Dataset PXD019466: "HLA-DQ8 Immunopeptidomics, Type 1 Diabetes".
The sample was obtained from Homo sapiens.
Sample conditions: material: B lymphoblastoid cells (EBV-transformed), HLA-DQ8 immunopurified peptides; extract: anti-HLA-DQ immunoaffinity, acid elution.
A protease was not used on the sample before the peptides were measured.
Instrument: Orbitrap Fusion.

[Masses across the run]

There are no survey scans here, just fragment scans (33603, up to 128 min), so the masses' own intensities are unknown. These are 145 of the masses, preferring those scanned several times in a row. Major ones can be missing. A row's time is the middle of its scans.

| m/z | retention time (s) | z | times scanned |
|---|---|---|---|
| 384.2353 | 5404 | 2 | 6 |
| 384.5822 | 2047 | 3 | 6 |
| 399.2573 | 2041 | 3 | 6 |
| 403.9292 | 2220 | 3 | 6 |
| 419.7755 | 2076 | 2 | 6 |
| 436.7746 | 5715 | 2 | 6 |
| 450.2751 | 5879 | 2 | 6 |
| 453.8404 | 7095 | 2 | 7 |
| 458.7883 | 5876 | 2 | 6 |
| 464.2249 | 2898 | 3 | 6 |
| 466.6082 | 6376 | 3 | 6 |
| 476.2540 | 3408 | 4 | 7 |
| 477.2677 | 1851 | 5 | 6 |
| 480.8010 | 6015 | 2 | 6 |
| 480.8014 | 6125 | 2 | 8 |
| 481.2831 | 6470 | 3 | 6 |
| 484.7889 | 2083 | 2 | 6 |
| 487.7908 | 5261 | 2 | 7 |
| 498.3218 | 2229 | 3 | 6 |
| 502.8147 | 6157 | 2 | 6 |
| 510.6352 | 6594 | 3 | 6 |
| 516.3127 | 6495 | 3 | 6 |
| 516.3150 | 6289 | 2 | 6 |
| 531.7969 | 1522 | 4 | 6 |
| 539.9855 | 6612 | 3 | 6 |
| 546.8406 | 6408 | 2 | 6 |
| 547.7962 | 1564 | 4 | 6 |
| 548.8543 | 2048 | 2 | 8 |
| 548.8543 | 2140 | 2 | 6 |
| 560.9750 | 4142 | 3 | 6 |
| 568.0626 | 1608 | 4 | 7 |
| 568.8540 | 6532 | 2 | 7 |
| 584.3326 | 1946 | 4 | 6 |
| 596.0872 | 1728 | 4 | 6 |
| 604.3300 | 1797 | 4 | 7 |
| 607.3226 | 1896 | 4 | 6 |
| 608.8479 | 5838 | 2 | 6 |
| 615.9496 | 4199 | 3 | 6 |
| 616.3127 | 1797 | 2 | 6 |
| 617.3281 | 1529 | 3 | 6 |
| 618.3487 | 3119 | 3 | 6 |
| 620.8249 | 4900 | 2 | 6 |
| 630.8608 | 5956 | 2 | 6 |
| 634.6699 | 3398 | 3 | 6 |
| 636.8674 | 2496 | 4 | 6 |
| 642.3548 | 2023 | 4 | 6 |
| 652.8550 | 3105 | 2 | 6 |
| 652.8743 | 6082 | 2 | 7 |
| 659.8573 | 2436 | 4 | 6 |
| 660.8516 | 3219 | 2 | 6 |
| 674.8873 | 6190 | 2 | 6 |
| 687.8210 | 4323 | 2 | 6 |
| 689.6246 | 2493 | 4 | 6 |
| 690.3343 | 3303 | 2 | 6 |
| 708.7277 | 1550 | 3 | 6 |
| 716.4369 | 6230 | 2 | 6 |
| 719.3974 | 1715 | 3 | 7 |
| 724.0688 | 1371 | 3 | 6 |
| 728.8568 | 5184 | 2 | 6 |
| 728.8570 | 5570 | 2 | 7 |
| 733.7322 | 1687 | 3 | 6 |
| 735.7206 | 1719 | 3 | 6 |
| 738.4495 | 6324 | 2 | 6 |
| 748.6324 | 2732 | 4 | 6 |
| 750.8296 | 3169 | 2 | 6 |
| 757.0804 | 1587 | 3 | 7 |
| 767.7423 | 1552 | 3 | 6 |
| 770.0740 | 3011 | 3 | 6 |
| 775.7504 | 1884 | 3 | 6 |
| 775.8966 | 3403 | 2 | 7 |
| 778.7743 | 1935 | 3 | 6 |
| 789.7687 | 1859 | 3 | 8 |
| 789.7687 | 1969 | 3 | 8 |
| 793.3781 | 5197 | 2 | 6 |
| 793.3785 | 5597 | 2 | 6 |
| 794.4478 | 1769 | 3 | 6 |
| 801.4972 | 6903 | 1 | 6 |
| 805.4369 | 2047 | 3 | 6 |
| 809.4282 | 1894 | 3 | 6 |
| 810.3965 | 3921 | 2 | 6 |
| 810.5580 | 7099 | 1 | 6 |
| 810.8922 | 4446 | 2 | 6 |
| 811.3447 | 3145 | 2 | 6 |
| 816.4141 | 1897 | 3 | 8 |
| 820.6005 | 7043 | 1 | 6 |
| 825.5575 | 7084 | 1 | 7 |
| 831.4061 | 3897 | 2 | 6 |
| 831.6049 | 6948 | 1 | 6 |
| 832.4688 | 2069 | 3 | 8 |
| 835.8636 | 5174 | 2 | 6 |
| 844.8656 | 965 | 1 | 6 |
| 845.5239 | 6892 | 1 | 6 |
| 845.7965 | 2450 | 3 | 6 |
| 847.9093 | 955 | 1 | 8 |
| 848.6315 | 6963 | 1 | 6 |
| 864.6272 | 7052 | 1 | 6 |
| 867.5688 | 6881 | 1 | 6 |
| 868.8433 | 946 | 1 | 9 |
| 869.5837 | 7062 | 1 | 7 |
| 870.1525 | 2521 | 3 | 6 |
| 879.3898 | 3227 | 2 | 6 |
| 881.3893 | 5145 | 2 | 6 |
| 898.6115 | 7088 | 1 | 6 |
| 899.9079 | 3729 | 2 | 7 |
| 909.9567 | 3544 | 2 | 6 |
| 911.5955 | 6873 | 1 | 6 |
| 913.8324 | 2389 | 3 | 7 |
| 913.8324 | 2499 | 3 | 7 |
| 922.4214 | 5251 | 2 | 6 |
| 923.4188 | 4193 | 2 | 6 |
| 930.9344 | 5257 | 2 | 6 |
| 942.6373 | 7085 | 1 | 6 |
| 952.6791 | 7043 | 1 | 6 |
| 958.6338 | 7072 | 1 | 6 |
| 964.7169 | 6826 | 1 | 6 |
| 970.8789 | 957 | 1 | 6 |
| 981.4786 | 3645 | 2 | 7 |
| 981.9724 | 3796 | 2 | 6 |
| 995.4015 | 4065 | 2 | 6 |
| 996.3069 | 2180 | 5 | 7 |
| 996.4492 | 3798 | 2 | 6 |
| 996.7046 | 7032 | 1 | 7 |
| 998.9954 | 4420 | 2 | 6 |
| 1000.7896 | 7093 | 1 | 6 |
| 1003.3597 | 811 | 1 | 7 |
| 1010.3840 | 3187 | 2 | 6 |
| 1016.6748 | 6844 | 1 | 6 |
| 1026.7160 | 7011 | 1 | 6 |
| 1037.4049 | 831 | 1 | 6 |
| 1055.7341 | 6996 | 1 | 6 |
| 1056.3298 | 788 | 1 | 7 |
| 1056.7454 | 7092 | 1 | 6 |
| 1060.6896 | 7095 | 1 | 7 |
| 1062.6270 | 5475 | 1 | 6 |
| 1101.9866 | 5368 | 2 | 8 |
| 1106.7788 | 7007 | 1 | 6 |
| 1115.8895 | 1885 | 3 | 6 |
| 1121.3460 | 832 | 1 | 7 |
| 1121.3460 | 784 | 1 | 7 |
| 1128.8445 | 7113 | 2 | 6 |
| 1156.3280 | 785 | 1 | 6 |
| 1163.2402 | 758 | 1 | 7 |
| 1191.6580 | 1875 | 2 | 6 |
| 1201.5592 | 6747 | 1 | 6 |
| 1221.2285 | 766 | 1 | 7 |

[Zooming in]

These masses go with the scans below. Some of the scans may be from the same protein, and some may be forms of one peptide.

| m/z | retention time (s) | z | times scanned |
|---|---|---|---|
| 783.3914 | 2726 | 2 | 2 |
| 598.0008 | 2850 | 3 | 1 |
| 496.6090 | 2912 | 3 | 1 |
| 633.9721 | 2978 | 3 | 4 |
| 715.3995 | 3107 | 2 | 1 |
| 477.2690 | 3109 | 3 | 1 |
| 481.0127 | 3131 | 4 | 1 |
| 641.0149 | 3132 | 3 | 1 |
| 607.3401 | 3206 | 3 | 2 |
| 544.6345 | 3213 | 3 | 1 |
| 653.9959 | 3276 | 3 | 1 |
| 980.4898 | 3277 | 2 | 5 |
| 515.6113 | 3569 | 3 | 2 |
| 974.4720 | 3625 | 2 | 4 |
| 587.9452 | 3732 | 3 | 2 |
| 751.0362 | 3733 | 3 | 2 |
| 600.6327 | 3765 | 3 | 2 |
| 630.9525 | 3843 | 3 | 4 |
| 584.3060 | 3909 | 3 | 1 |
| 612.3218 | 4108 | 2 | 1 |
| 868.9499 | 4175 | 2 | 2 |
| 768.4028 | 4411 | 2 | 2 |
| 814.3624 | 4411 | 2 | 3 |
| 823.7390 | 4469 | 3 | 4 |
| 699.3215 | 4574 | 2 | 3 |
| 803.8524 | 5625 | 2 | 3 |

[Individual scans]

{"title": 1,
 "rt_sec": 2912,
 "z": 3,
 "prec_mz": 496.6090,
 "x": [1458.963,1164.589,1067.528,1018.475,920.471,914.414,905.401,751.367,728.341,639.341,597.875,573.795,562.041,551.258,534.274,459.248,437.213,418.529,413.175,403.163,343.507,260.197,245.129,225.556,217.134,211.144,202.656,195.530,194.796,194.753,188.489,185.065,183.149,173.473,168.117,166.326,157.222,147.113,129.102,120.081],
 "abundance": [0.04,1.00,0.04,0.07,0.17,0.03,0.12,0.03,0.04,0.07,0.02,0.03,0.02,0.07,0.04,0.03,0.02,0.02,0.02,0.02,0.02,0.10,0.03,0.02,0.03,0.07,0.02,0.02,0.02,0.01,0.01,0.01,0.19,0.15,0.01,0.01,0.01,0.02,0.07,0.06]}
Suggested sequence: IPLPSDDFKGTGIK
Assignment confidence: probable, 90%
Lower-ranked matches: nothing close
From: Palmdelphin (PALMD, Q9NP74)
Fragment ions: 147.113 y(1); 260.197 y(2); 1067.528 y(10); 534.274 y(10)++; 1164.589 y(11); 639.341 y(12)++; 211.144 b(2); 129.102 y(1)-H2O; 573.795 y(11)-H2O++; 183.149 a(2); 120.081 immonium F

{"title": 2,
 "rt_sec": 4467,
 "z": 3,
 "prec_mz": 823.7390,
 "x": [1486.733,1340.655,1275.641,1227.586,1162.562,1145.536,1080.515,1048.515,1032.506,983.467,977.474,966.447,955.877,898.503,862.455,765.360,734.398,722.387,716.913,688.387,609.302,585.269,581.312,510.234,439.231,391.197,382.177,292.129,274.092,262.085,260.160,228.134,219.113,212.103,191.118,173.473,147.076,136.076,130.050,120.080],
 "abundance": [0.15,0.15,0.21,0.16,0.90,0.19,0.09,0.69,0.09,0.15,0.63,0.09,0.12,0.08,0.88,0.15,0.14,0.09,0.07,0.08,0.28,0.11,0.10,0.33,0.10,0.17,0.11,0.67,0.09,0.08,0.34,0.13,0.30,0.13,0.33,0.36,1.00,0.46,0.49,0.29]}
Suggested sequence: AFYQVLNM[Oxidation]PNLNADQRNGFIQ
Assignment confidence: secure, 99%
Lower-ranked matches: nothing close
From: Immunoglobulin G-binding protein A (spa, P38507, Staphylococcus aureus), a common contaminant
Fragment ions: 147.076 y(1); 260.160 y(2); 734.398 y(6); 862.455 y(7); 977.474 y(8); 1048.515 y(9); 1162.562 y(10); 1275.641 y(11); 1486.733 y(13); 219.113 b(2); 382.177 b(3); 510.234 b(4); 609.302 b(5); 722.387 b(6); 983.467 b(8); 1080.515 b(9); 130.050 y(1)-NH3; 1145.536 y(10)-NH3; 966.447 b(8)-NH3; 191.118 a(2); 212.103 internal PN; 228.134 internal QV; 262.085 internal NM[Oxidation]; 292.129 internal YQ; 391.197 internal YQV; 439.231 internal PNLN; 120.080 immonium F; 136.076 immonium Y

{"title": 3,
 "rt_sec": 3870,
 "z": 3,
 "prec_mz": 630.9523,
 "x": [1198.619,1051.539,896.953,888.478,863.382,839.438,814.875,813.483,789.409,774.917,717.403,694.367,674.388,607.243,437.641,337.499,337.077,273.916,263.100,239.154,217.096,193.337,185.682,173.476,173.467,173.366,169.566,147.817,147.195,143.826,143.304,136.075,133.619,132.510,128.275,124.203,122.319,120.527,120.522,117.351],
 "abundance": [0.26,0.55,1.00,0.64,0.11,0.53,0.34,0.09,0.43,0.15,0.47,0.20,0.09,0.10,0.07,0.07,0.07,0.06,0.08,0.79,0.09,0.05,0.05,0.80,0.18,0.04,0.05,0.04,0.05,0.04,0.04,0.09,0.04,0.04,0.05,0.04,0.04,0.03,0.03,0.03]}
Suggested sequence: not identified

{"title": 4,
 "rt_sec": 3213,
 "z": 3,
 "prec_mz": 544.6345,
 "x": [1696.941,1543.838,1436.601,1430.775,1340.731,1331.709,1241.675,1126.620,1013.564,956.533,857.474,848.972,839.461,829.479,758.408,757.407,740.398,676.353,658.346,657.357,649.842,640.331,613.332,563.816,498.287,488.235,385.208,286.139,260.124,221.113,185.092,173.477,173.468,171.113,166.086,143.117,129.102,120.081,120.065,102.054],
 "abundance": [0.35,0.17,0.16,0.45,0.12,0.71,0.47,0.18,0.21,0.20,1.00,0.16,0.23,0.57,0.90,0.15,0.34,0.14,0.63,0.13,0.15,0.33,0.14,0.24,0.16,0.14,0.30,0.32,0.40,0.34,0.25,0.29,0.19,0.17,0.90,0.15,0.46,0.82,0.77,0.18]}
Suggested sequence: KKEDVGTVVGIDLGTT
Assignment confidence: secure, 99%
Lower-ranked matches: nothing close
From: Endoplasmic reticulum chaperone BiP (HSPA5, P11021)
Fragment ions: 120.065 y(1); 221.113 y(2); 676.353 y(7); 129.102 b(2)++; 657.357 b(6); 758.408 b(7); 857.474 b(8); 956.533 b(9); 1013.564 b(10); 1241.675 b(12); 102.054 y(1)-H2O; 260.124 y(3)-H2O; 488.235 y(5)-H2O; 658.346 y(7)-H2O; 757.407 y(8)-H2O; 640.331 b(6)-NH3; 740.398 b(7)-H2O; 839.461 b(8)-H2O; 829.479 a(8); 143.117 internal GI-CO; 171.113 internal GI; 286.139 internal GID; 385.208 internal VGID

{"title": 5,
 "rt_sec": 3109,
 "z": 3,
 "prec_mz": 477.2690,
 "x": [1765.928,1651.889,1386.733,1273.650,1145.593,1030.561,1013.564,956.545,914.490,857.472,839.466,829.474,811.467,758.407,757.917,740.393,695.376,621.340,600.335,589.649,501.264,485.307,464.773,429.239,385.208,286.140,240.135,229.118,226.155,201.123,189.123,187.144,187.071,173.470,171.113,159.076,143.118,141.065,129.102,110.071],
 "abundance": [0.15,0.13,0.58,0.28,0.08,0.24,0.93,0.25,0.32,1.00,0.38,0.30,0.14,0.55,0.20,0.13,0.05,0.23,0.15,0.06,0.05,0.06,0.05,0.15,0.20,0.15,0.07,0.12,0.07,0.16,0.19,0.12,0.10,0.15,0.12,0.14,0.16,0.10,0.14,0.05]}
Compared with scan 4, the neutral mass is about 202.10 Da lighter. Shared peaks include that scan's b(2)++, b(7), b(8), b(9) and b(10).
Suggested sequence: KKEDVGTVVGIDLG
Assignment confidence: secure, 99%
Lower-ranked matches: nothing close
From: Endoplasmic reticulum chaperone BiP (HSPA5, P11021)
Fragment ions: 189.123 y(2); 129.102 b(2)++; 501.264 b(4); 600.335 b(5); 758.407 b(7); 857.472 b(8); 429.239 b(8)++; 956.545 b(9); 1013.564 b(10); 621.340 b(12)++; 171.113 y(2)-H2O; 286.140 y(3)-H2O; 740.393 b(7)-H2O; 839.466 b(8)-H2O; 829.474 a(8); 141.065 internal GT-H2O; 159.076 internal GT; 201.123 internal TV; 229.118 internal ID; 385.208 internal VGID

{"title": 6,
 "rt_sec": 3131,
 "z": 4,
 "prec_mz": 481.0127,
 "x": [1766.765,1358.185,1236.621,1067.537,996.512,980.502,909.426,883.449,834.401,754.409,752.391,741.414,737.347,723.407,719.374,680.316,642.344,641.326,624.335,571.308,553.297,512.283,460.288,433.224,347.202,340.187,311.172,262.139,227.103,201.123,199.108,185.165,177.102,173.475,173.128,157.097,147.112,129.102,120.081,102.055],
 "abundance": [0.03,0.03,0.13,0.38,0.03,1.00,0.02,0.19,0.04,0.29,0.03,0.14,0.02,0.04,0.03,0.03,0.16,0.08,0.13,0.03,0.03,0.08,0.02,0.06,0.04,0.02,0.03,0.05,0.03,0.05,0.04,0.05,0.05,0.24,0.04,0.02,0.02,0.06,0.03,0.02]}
Suggested sequence: EKEIAAVISPELEHLDK
Assignment confidence: secure, 99%
Lower-ranked matches: nothing close
From: E3 ubiquitin-protein ligase RNF213 (RNF213, Q63HN8)
Fragment ions: 147.112 y(1); 262.139 y(2); 512.283 y(4); 641.326 y(5); 754.409 y(6); 883.449 y(7); 980.502 y(8); 1067.537 y(9); 571.308 b(5); 642.344 b(6); 741.414 b(7); 129.102 y(1)-H2O; 433.224 y(7)-H2O++; 553.297 b(5)-H2O; 624.335 b(6)-H2O; 723.407 b(7)-H2O; 102.055 a(1); 173.128 internal IS-CO; 199.108 internal PE-CO; 201.123 internal IS; 227.103 internal PE; 340.187 internal PEL; 719.374 internal PELEHL

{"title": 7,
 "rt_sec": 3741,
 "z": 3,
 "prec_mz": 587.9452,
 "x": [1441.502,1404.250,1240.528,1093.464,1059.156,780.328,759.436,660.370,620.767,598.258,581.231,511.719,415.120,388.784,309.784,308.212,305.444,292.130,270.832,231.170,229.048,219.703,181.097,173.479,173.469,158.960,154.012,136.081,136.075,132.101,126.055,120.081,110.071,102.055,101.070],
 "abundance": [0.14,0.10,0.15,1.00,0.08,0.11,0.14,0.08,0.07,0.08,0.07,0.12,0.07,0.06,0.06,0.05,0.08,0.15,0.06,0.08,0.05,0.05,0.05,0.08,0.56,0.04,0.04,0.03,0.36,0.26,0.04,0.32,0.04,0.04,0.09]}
Suggested sequence: AQHDEAQQNAFYQVL
Assignment confidence: secure, 99%
Lower-ranked matches: nothing close
From: Immunoglobulin G-binding protein A (spa, P38507, Staphylococcus aureus), a common contaminant
Fragment ions: 132.101 y(1); 231.170 y(2); 581.231 b(5); 780.328 b(7); 511.719 b(9)++; 1093.464 b(10); 1240.528 b(11); 620.767 b(11)++; 292.130 internal YQ; 101.070 immonium Q; 102.055 immonium E; 110.071 immonium H; 120.081 immonium F; 136.075 immonium Y

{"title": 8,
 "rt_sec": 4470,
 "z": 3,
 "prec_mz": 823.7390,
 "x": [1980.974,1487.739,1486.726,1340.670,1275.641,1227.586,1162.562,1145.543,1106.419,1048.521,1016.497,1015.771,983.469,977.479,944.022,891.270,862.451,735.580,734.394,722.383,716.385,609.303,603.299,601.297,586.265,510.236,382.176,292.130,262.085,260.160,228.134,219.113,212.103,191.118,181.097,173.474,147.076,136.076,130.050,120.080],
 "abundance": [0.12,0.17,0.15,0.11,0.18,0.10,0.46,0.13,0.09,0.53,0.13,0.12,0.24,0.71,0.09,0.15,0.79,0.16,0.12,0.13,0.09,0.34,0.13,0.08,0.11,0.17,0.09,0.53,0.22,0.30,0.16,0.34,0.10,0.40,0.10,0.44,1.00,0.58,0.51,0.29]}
Same precursor as scan 2 and at about the same time. Shared peaks include that scan's y(2), y(6), y(7), y(8), y(9), y(10), y(11) and y(13).
Suggested sequence: AFYQVLNM[Oxidation]PNLNADQRNGFIQ
Assignment confidence: secure, 99%
Lower-ranked matches: nothing close
From: Immunoglobulin G-binding protein A (spa, P38507, Staphylococcus aureus), a common contaminant
Fragment ions: 147.076 y(1); 260.160 y(2); 734.394 y(6); 862.451 y(7); 977.479 y(8); 1048.521 y(9); 1162.562 y(10); 1275.641 y(11); 1486.726 y(13); 219.113 b(2); 382.176 b(3); 510.236 b(4); 609.303 b(5); 722.383 b(6); 983.469 b(8); 130.050 y(1)-NH3; 1145.543 y(10)-NH3; 191.118 a(2); 212.103 internal PN; 228.134 internal QV; 262.085 internal NM[Oxidation]; 292.130 internal YQ; 120.080 immonium F; 136.076 immonium Y; 1487.739 y(13) isotope

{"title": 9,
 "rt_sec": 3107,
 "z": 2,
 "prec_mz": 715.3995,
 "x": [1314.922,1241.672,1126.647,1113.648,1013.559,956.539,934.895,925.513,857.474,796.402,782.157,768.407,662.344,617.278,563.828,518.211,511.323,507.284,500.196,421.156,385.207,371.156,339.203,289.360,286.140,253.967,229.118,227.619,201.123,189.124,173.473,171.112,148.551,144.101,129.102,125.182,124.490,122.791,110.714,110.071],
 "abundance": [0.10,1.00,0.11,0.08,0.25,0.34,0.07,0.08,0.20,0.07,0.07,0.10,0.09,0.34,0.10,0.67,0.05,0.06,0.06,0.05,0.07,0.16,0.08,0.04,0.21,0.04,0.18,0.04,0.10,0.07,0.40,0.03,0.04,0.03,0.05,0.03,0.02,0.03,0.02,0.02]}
Same neutral mass as scan 5, in a different charge state and at about the same time. The peaks in common include scan 5's b(8), b(9), b(10) and y(2).
Suggested sequence: KKEDVGTVVGIDLG
Assignment confidence: probable, 90%
Lower-ranked matches: nothing close
From: Endoplasmic reticulum chaperone BiP (HSPA5, P11021)
Fragment ions: 189.124 y(2); 857.474 b(8); 956.539 b(9); 1013.559 b(10); 507.284 b(10)++; 1126.647 b(11); 563.828 b(11)++; 1241.672 b(12); 171.112 y(2)-H2O; 286.140 y(3)-H2O; 201.123 internal TV; 229.118 internal ID; 385.207 internal VGID

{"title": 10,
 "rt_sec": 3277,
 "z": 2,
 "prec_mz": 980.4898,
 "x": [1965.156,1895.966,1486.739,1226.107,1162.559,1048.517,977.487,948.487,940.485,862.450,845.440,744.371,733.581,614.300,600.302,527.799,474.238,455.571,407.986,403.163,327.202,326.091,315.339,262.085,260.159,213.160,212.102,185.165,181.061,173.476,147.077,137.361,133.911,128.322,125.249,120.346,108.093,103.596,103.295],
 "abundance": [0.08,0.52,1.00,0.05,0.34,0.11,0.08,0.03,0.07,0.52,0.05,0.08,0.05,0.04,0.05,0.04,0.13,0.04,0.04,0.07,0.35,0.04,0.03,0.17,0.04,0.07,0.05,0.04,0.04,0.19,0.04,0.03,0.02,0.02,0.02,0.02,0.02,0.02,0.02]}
Relative to scan 2, this peptide measures about 509.23 Da lighter. Recurring here: scan 2's y(1), y(2), y(7), y(8), y(9), y(10) and y(13). Shifted by that mass: scan 2's b(6) to 213.160 (b(2) here), b(8) to 474.238 (b(4) here).
Suggested sequence: VLNM[Oxidation]PNLNADQRNGFIQ
Assignment confidence: secure, 99%
Lower-ranked matches: nothing close
From: Immunoglobulin G-binding protein A (spa, P38507, Staphylococcus aureus), a common contaminant
Fragment ions: 147.077 y(1); 260.159 y(2); 862.450 y(7); 977.487 y(8); 1048.517 y(9); 1162.559 y(10); 1486.739 y(13); 213.160 b(2); 327.202 b(3); 474.238 b(4); 185.165 a(2); 948.487 precursor-CH4SO++; 212.102 internal PN; 262.085 internal NM[Oxidation]

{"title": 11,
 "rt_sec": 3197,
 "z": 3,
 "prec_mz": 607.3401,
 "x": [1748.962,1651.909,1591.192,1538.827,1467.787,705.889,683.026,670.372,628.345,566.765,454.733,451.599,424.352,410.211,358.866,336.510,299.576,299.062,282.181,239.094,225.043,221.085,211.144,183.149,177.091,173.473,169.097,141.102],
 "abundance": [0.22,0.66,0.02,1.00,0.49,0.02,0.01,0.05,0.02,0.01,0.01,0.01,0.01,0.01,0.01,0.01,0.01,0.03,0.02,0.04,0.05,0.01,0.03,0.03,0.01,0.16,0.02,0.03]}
Suggested sequence: APLAGAGLELQLERRPE
Assignment confidence: probable, 90%
Lower-ranked matches: nothing close
From: Protein HEG homolog 1 (HEG1, Q9ULI3)
Fragment ions: 670.372 y(11)++; 705.889 y(12)++; 1467.787 y(13); 1538.827 y(14); 1651.909 y(15); 1748.962 y(16); 169.097 b(2); 282.181 b(3); 141.102 a(2); 183.149 internal PL-CO; 211.144 internal PL

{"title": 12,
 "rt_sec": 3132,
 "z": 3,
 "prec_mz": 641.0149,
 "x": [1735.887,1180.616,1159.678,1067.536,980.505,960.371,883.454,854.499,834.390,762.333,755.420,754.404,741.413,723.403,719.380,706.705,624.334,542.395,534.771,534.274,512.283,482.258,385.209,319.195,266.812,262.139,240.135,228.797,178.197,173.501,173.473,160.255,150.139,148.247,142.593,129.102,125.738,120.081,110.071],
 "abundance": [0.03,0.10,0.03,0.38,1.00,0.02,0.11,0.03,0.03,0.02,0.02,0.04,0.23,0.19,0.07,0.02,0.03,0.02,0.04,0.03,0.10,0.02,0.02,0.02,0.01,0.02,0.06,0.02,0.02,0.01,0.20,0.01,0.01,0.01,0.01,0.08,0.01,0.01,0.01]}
The same neutral mass as scan 6, in a different charge state and at about the same time. Recurring here: that scan's b(7), y(2), y(4), y(6), y(7), y(8) and y(9).
Suggested sequence: EKEIAAVISPELEHLDK
Assignment confidence: probable, 90%
Lower-ranked matches: nothing close
From: E3 ubiquitin-protein ligase RNF213 (RNF213, Q63HN8)
Fragment ions: 262.139 y(2); 512.283 y(4); 754.404 y(6); 883.454 y(7); 980.505 y(8); 1067.536 y(9); 534.274 y(9)++; 1180.616 y(10); 741.413 b(7); 854.499 b(8); 129.102 y(1)-H2O; 240.135 b(2)-H2O; 482.258 b(4)-H2O; 624.334 b(6)-H2O; 723.403 b(7)-H2O; 385.209 internal EIAA; 110.071 immonium H

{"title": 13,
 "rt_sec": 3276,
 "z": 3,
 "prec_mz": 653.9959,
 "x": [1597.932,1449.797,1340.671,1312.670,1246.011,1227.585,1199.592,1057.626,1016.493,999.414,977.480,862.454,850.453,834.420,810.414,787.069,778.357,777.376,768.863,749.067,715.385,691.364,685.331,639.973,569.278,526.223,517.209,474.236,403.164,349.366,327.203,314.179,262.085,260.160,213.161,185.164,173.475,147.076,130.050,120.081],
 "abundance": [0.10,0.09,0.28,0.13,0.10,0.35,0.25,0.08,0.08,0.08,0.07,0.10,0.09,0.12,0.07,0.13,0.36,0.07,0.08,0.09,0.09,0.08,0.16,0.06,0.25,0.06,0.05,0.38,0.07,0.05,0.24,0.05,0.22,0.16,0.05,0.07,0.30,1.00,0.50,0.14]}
Same neutral mass as scan 10, at another charge and at about the same time. The peaks in common include that scan's b(2), b(3), b(4), y(1), y(2), y(7) and y(8).
Suggested sequence: VLNM[Oxidation]PNLNADQRNGFIQ
Assignment confidence: secure, 99%
Lower-ranked matches: nothing close
From: Immunoglobulin G-binding protein A (spa, P38507, Staphylococcus aureus), a common contaminant
Fragment ions: 147.076 y(1); 260.160 y(2); 862.454 y(7); 977.480 y(8); 213.161 b(2); 327.203 b(3); 474.236 b(4); 685.331 b(6); 777.376 b(14)++; 130.050 y(1)-NH3; 768.863 b(14)-NH3++; 185.164 a(2); 262.085 internal NM[Oxidation]; 120.081 immonium F

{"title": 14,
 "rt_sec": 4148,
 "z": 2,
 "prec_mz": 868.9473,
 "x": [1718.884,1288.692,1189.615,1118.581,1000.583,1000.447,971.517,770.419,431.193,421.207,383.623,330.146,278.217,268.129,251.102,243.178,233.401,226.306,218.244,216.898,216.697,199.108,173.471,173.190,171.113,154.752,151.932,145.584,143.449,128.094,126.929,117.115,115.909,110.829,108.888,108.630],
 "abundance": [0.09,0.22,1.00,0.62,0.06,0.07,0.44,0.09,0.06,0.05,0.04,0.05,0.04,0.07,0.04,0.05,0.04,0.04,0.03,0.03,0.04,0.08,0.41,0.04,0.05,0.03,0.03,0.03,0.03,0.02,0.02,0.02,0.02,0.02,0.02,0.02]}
Suggested sequence: TPSYVAFTPEGERLIG
Assignment confidence: probable, 90%
Lower-ranked matches: nothing close
From: Endoplasmic reticulum chaperone BiP (HSPA5, P11021)
Fragment ions: 971.517 y(9); 1118.581 y(10); 1189.615 y(11); 1288.692 y(12); 199.108 b(2); 268.129 b(3)-H2O; 431.193 b(4)-H2O; 171.113 a(2); 251.102 internal SY; 421.207 internal SYVA

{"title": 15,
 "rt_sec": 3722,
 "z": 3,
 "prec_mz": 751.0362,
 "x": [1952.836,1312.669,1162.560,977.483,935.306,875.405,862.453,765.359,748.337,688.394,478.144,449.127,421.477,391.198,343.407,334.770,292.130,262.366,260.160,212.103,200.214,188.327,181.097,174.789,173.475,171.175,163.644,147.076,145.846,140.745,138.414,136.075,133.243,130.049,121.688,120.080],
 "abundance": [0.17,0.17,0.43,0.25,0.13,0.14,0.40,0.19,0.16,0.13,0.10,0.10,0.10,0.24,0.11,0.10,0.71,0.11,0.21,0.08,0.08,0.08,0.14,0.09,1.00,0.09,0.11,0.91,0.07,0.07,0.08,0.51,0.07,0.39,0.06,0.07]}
Relative to scan 2, this peptide measures about 218.11 Da lighter. Recurring here: scan 2's y(1), y(2), y(7), y(8) and y(10). Moved by the same mass: that scan's b(4) to 292.130 (b(2) here), b(5) to 391.198 (b(3) here), b(8) to 765.359 (b(6) here).
Suggested sequence: YQVLNM[Oxidation]PNLNADQRNGFIQ
Assignment confidence: probable, 90%
Lower-ranked matches: nothing close
From: Immunoglobulin G-binding protein A (spa, P38507, Staphylococcus aureus), a common contaminant
Fragment ions: 147.076 y(1); 260.160 y(2); 862.453 y(7); 977.483 y(8); 1162.560 y(10); 292.130 b(2); 391.198 b(3); 765.359 b(6); 130.049 y(1)-NH3; 748.337 b(6)-NH3; 212.103 internal PN; 120.080 immonium F; 136.075 immonium Y

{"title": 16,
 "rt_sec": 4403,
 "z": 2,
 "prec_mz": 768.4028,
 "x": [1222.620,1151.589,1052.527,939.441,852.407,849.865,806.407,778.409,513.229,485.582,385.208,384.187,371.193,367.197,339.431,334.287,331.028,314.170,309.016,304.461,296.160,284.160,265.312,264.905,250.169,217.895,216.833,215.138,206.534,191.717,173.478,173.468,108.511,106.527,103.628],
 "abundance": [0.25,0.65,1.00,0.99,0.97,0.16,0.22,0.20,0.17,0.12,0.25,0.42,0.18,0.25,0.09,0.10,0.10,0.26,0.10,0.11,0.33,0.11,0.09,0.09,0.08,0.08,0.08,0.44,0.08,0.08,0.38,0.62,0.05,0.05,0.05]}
Suggested sequence: EIAAVISPELEHLD
Assignment confidence: secure, 99%
Lower-ranked matches: nothing close
From: E3 ubiquitin-protein ligase RNF213 (RNF213, Q63HN8)
Fragment ions: 384.187 y(3); 513.229 y(4); 852.407 y(7); 939.441 y(8); 1052.527 y(9); 1151.589 y(10); 1222.620 y(11); 314.170 b(3); 385.208 b(4); 296.160 b(3)-H2O; 367.197 b(4)-H2O; 215.138 a(2)

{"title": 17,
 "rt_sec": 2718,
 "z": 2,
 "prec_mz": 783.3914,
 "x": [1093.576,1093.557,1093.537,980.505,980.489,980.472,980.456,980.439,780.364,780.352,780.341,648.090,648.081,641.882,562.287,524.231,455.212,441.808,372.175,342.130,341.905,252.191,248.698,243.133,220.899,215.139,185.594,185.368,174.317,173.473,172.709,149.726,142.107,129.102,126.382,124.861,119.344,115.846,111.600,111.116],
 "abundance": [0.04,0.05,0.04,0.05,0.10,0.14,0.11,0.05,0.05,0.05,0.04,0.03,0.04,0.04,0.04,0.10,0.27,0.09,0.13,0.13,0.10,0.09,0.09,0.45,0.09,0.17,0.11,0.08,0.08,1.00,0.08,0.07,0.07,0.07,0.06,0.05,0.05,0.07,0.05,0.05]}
Suggested sequence: IEETISIAM[Oxidation]ATKEN
Assignment confidence: probable, 90%
Lower-ranked matches: nothing close
From: Golgi SNAP receptor complex member 1 (GOSR1, O95249)
Fragment ions: 562.287 y(5); 780.352 y(7); 980.472 y(9); 1093.557 y(10); 243.133 b(2); 372.175 b(3); 455.212 b(4)-H2O; 215.139 a(2)

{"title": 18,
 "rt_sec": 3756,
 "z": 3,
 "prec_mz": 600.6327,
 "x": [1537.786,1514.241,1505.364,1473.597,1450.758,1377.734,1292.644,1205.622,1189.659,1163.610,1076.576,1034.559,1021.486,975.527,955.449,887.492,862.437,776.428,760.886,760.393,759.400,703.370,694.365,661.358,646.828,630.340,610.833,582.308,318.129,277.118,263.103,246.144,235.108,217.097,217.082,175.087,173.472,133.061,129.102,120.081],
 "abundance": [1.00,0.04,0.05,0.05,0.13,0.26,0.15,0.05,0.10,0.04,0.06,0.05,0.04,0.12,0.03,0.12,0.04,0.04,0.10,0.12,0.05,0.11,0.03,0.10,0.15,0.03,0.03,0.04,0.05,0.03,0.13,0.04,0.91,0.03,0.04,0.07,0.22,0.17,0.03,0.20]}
Suggested sequence: DFSETLTRAKFEELN
Assignment confidence: secure, 99%
Lower-ranked matches: nothing close
From: Endoplasmic reticulum chaperone BiP (HSPA5, P11021)
Fragment ions: 133.061 y(1); 246.144 y(2); 610.833 y(10)++; 661.358 y(11)++; 1450.758 y(12); 1537.786 y(13); 263.103 b(2); 1021.486 b(9); 760.393 y(13)-H2O++; 760.886 y(13)-NH3++; 235.108 a(2); 217.082 internal SE; 277.118 internal FE; 318.129 internal SET; 120.081 immonium F

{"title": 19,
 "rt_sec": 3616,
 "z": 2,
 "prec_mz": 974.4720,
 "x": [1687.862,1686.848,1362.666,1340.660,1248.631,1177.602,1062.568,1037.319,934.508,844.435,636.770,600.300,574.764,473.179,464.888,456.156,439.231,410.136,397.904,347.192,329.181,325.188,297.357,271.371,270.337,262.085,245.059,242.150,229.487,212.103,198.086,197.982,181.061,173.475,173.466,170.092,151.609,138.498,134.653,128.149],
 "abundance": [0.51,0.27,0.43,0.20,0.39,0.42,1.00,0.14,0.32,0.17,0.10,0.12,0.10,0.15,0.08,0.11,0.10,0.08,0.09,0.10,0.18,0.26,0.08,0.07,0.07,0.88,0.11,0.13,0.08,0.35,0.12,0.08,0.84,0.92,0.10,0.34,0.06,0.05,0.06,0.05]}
Suggested sequence: NM[Oxidation]PNLNADQRNGFIQSL
Assignment confidence: secure, 99%
Lower-ranked matches: nothing close
From: Immunoglobulin G-binding protein A (spa, P38507, Staphylococcus aureus), a common contaminant
Fragment ions: 347.192 y(3); 934.508 y(8); 1062.568 y(9); 1177.602 y(10); 1248.631 y(11); 1362.666 y(12); 1686.848 y(15); 262.085 b(2); 473.179 b(4); 329.181 y(3)-H2O; 198.086 b(2)-CH4SO; 245.059 b(2)-NH3; 456.156 b(4)-NH3; 212.103 internal PN; 242.150 internal IQ; 325.188 internal PNL; 439.231 internal PNLN; 1687.862 y(15) isotope

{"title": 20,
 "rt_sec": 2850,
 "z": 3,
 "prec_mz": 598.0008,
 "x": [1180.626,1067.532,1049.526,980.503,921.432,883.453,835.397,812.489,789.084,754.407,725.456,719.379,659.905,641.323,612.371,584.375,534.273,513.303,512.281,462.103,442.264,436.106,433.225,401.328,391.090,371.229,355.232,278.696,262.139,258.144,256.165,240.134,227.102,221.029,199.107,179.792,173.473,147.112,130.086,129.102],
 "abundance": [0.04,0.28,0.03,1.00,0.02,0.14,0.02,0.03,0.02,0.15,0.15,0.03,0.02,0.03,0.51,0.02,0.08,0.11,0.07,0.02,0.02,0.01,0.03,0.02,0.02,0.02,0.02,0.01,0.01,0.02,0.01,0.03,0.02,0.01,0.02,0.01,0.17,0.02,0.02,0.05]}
Compared with scan 6, this peptide measures about 129.04 Da lighter. Shared peaks include that scan's y(1), y(2), y(4), y(5), y(6), y(7), y(8) and y(9). Shifted by that mass: that scan's b(5) to 442.264 (b(4) here), b(6) to 513.303 (b(5) here), b(7) to 612.371 (b(6) here).
Suggested sequence: KEIAAVISPELEHLDK
Assignment confidence: secure, 99%
Lower-ranked matches: nothing close
From: E3 ubiquitin-protein ligase RNF213 (RNF213, Q63HN8)
Fragment ions: 147.112 y(1); 262.139 y(2); 512.281 y(4); 641.323 y(5); 754.407 y(6); 883.453 y(7); 980.503 y(8); 1067.532 y(9); 534.273 y(9)++; 1180.626 y(10); 258.144 b(2); 371.229 b(3); 442.264 b(4); 513.303 b(5); 612.371 b(6); 725.456 b(7); 812.489 b(8); 129.102 y(1)-H2O; 130.086 y(1)-NH3; 433.225 y(7)-H2O++; 1049.526 y(9)-H2O; 240.134 b(2)-H2O; 584.375 a(6); 199.107 internal PE-CO; 227.102 internal PE; 256.165 internal IAA; 355.232 internal IAAV

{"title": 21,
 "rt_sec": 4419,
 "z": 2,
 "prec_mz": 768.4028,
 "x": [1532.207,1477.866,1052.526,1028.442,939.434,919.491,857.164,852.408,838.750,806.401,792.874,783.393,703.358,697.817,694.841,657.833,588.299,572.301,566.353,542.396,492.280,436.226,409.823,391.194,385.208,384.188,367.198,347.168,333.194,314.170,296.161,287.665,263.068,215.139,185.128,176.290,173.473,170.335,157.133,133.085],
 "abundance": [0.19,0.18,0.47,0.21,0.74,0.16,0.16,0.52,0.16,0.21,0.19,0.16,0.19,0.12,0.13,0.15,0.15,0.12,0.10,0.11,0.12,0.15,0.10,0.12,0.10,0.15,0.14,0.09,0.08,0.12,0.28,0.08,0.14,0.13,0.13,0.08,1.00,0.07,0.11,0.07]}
Same precursor as scan 16 and at about the same time. Shared peaks include scan 16's b(3), b(4), y(3), y(7), y(8) and y(9).
Suggested sequence: EIAAVISPELEHLD
Assignment confidence: probable, 90%
Lower-ranked matches: nothing close
From: E3 ubiquitin-protein ligase RNF213 (RNF213, Q63HN8)
Fragment ions: 384.188 y(3); 852.408 y(7); 939.434 y(8); 1052.526 y(9); 314.170 b(3); 385.208 b(4); 296.161 b(3)-H2O; 367.198 b(4)-H2O; 215.139 a(2)

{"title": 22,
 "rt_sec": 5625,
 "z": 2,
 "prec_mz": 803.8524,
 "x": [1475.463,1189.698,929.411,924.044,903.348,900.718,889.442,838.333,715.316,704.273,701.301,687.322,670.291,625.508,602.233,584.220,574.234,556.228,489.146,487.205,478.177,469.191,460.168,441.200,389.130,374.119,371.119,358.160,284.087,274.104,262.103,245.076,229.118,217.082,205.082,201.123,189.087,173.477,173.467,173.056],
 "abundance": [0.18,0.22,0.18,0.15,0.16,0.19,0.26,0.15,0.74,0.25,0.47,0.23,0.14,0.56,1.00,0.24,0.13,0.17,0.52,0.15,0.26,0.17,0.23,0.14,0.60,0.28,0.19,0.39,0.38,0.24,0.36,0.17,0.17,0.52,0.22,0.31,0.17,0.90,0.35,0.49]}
Suggested sequence: LDEEDLVDSLSEGDA
Assignment confidence: secure, 99%
Lower-ranked matches: nothing close
From: Endothelin-converting enzyme 1 (ECE1, P42892)
Fragment ions: 205.082 y(2); 262.103 y(3); 478.177 y(5); 229.118 b(2); 358.160 b(3); 487.205 b(4); 602.233 b(5); 715.316 b(6); 929.411 b(8); 460.168 y(5)-H2O; 469.191 b(4)-H2O; 584.220 b(5)-H2O; 201.123 a(2); 574.234 a(5); 687.322 a(6); 274.104 internal SEG; 374.119 internal DEE; 389.130 internal SEGD; 489.146 internal DEED

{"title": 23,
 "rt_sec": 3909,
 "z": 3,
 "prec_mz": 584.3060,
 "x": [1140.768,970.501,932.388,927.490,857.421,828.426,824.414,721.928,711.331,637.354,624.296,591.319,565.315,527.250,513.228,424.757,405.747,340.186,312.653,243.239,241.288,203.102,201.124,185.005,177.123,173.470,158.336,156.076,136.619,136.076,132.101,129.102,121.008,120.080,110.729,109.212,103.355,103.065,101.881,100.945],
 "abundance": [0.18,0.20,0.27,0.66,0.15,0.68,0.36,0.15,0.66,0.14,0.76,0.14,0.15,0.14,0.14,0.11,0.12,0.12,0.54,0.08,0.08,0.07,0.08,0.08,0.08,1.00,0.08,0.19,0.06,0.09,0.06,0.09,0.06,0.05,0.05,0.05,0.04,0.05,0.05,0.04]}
Suggested sequence: WEKEIAAVISPELEH
Assignment confidence: probable, 90%
Lower-ranked matches: nothing close
From: E3 ubiquitin-protein ligase RNF213 (RNF213, Q63HN8)
Fragment ions: 156.076 y(1); 527.250 y(4); 624.296 y(5); 312.653 y(5)++; 711.331 y(6); 824.414 y(7); 828.426 b(7); 927.490 b(8); 201.124 internal IS; 340.186 internal PEL

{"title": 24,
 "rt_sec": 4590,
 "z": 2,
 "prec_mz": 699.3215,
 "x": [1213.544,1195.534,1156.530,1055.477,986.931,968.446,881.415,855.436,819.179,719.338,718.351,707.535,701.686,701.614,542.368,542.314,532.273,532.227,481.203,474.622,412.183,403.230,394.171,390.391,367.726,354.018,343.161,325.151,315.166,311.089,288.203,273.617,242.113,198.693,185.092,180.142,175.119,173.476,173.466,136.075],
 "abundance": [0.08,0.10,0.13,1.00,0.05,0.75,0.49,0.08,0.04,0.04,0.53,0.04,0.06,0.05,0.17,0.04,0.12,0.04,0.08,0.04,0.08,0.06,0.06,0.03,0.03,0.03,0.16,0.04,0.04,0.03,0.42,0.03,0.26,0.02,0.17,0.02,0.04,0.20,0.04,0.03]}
Suggested sequence: [Acetyl]-AAGTSSYWEDLR
Assignment confidence: secure, 99%
Lower-ranked matches: nothing close
From: Golgi SNAP receptor complex member 1 (GOSR1, O95249)
Fragment ions: 175.119 y(1); 288.203 y(2); 403.230 y(3); 532.273 y(4); 718.351 y(5); 881.415 y(6); 968.446 y(7); 1055.477 y(8); 1156.530 y(9); 1213.544 y(10); 185.092 b(2); 242.113 b(3); 343.161 b(4); 1195.534 y(10)-H2O; 325.151 b(4)-H2O; 412.183 b(5)-H2O; 315.166 a(4); 136.075 immonium Y

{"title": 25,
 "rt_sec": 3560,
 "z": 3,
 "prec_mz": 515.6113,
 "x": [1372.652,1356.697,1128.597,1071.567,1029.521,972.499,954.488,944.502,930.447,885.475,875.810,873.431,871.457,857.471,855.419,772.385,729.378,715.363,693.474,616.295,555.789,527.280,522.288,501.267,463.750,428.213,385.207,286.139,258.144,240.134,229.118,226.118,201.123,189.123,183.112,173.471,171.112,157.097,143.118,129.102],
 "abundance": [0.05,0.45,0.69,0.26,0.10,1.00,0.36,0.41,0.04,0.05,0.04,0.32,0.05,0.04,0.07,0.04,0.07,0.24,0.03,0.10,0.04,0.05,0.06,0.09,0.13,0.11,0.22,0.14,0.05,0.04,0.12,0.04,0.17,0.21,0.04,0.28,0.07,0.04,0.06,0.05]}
Against scan 5, this peptide measures about 115.03 Da heavier. Shared peaks include that scan's y(2). Shifted by that mass: scan 5's b(4) to 616.295 (b(5) here), b(5) to 715.363 (b(6) here), b(7) to 873.431 (b(8) here), b(8) to 972.499 (b(9) here), b(9) to 1071.567 (b(10) here).
Suggested sequence: DKKEDVGTVVGIDLG
Assignment confidence: secure, 99%
Lower-ranked matches: nothing close
From: Endoplasmic reticulum chaperone BiP (HSPA5, P11021)
Fragment ions: 189.123 y(2); 501.267 b(4); 616.295 b(5); 715.363 b(6); 772.385 b(7); 873.431 b(8); 972.499 b(9); 1071.567 b(10); 1128.597 b(11); 1356.697 b(13); 171.112 y(2)-H2O; 286.139 y(3)-H2O; 226.118 b(2)-H2O; 855.419 b(8)-H2O; 428.213 b(8)-H2O++; 954.488 b(9)-H2O; 527.280 b(10)-H2O++; 555.789 b(11)-H2O++; 944.502 a(9); 129.102 internal VG-CO; 157.097 internal VG; 183.112 internal TV-H2O; 201.123 internal TV; 229.118 internal ID; 240.134 internal KE-H2O; 258.144 internal KE; 385.207 internal VGID

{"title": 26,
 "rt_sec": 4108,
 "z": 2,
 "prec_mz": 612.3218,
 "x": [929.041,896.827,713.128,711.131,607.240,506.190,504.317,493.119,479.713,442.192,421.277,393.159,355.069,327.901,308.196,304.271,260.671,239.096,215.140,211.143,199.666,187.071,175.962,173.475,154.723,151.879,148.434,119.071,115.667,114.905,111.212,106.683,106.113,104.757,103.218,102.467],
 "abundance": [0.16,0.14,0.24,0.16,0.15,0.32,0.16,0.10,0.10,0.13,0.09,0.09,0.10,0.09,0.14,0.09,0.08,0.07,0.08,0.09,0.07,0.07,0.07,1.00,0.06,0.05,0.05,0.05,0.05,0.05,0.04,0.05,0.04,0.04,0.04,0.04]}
Suggested sequence: LPPLPVTPGM[Oxidation]EG
Assignment confidence: probable, 90%
Lower-ranked matches: nothing close
From: Synaptic vesicle membrane protein VAT-1 homolog (VAT1, Q99536)
Fragment ions: 506.190 y(5); 607.240 y(6); 211.143 b(2); 308.196 b(3); 421.277 b(4); 187.071 y(2)-H2O; 442.192 y(5)-CH4SO

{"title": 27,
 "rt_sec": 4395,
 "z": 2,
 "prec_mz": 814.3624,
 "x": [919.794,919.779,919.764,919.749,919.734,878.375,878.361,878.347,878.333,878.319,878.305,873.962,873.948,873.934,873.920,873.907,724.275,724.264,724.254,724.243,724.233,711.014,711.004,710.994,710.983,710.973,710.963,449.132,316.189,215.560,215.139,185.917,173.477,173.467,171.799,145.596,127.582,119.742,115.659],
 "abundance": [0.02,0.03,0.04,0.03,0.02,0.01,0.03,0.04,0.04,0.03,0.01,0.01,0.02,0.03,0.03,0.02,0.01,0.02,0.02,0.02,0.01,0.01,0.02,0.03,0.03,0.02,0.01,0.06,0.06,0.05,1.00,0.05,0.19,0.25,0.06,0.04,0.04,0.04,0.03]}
Suggested sequence: ADM[Oxidation]DQFTASISETPV
Assignment confidence: probable, 90%
Lower-ranked matches: nothing close
From: Amyloid beta precursor like protein 2 (APLP2, Q06481)
Fragment ions: 215.139 y(2); 316.189 y(3); 449.132 b(4); 724.264 b(6); 878.333 b(8)-H2O

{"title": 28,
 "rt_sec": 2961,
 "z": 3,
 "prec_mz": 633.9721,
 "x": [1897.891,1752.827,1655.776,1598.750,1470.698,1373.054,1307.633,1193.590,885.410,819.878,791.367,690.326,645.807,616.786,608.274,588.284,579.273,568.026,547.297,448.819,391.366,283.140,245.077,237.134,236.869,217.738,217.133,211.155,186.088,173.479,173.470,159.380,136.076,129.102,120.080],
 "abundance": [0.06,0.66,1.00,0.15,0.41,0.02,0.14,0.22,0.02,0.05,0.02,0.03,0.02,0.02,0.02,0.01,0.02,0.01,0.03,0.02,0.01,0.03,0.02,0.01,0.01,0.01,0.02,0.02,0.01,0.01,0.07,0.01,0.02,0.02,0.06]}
Suggested sequence: FPGQYNPSFISDESRR
Assignment confidence: probable, 90%
Lower-ranked matches: nothing close
From: Protein HEG homolog 1 (HEG1, Q9ULI3)
Fragment ions: 547.297 y(4); 1193.590 y(10); 1307.633 y(11); 1470.698 y(12); 1598.750 y(13); 1655.776 y(14); 1752.827 y(15); 645.807 y(11)-NH3++; 791.367 y(13)-NH3++; 819.878 y(14)-NH3++; 217.133 a(2); 186.088 internal GQ; 245.077 internal DE; 283.140 internal PGQ; 120.080 immonium F; 136.076 immonium Y

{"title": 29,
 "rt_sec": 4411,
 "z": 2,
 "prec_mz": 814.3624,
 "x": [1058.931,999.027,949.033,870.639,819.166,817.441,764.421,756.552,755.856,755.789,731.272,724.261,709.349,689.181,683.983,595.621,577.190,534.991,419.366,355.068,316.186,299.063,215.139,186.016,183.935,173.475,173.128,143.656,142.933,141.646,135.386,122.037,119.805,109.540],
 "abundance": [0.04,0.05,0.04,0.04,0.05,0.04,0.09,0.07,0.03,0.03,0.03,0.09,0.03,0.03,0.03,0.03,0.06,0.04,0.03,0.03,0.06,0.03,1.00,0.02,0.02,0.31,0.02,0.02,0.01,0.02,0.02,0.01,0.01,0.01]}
The same precursor as scan 27 and at about the same time. The peaks in common include scan 27's b(6), y(2) and y(3).
Suggested sequence: ADM[Oxidation]DQFTASISETPV
Assignment confidence: probable, 90%
Lower-ranked matches: nothing close
From: Amyloid beta precursor like protein 2 (APLP2, Q06481)
Fragment ions: 215.139 y(2); 316.186 y(3); 577.190 b(5); 724.261 b(6)

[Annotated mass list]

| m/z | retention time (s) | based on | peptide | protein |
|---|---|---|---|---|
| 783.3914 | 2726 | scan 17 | IEETISIAM[Oxidation]ATKEN | GOSR1 |
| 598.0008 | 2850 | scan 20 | KEIAAVISPELEHLDK | RNF213 |
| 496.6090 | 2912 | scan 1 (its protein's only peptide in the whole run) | IPLPSDDFKGTGIK | PALMD (rests on one peptide) |
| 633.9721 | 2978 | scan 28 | FPGQYNPSFISDESRR | HEG1 |
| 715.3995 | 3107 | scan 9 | KKEDVGTVVGIDLG | HSPA5 |
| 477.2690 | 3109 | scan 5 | KKEDVGTVVGIDLG | HSPA5 |
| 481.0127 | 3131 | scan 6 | EKEIAAVISPELEHLDK | RNF213 |
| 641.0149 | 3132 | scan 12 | EKEIAAVISPELEHLDK | RNF213 |
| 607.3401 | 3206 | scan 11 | APLAGAGLELQLERRPE | HEG1 |
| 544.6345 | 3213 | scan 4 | KKEDVGTVVGIDLGTT | HSPA5 |
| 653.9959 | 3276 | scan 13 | VLNM[Oxidation]PNLNADQRNGFIQ | spa of Staphylococcus aureus, a contaminant |
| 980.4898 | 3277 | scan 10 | VLNM[Oxidation]PNLNADQRNGFIQ | spa of Staphylococcus aureus, a contaminant |
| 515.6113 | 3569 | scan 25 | DKKEDVGTVVGIDLG | HSPA5 |
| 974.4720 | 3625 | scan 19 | NM[Oxidation]PNLNADQRNGFIQSL | spa of Staphylococcus aureus, a contaminant |
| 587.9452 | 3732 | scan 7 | AQHDEAQQNAFYQVL | spa of Staphylococcus aureus, a contaminant |
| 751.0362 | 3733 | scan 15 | YQVLNM[Oxidation]PNLNADQRNGFIQ | spa of Staphylococcus aureus, a contaminant |
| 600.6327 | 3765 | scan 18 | DFSETLTRAKFEELN | HSPA5 |
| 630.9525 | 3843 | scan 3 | unknown | - |
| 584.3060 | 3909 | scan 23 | WEKEIAAVISPELEH | RNF213 |
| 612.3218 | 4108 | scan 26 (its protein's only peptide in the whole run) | LPPLPVTPGM[Oxidation]EG | VAT1 (rests on one peptide) |
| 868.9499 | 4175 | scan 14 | TPSYVAFTPEGERLIG | HSPA5 |
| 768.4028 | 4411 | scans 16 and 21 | EIAAVISPELEHLD | RNF213 |
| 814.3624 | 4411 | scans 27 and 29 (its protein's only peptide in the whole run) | ADM[Oxidation]DQFTASISETPV | APLP2 (rests on one peptide) |
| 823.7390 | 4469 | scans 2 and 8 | AFYQVLNM[Oxidation]PNLNADQRNGFIQ | spa of Staphylococcus aureus, a contaminant |
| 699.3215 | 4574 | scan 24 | [Acetyl]-AAGTSSYWEDLR | GOSR1 |
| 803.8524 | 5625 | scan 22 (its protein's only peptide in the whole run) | LDEEDLVDSLSEGDA | ECE1 (rests on one peptide) |

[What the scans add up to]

- Scans 2, 7, 8, 10, 13, 15 and 19: 5 peptides of Immunoglobulin G-binding protein A (spa, P38507, Staphylococcus aureus), a common contaminant. These scans cover residues 37-68 of its 508 residues.
- Scans 4, 5, 9, 14, 18 and 25: 5 peptides of Endoplasmic reticulum chaperone BiP (HSPA5, P11021). These scans cover residues 22-38, 62-77 and 317-331 of its 654 residues.
- Scans 6, 12, 16, 20, 21 and 23: 4 peptides of E3 ubiquitin-protein ligase RNF213 (RNF213, Q63HN8). These scans cover residues 4677-4694 of its 5207 residues.
- Scans 11 and 28: 2 peptides of Protein HEG homolog 1 (HEG1, Q9ULI3). These scans cover residues 45-61 and 1362-1377 of its 1381 residues.
- Scans 17 and 24: 2 peptides of Golgi SNAP receptor complex member 1 (GOSR1, O95249). These scans cover residues 2-13 and 177-190 of its 250 residues.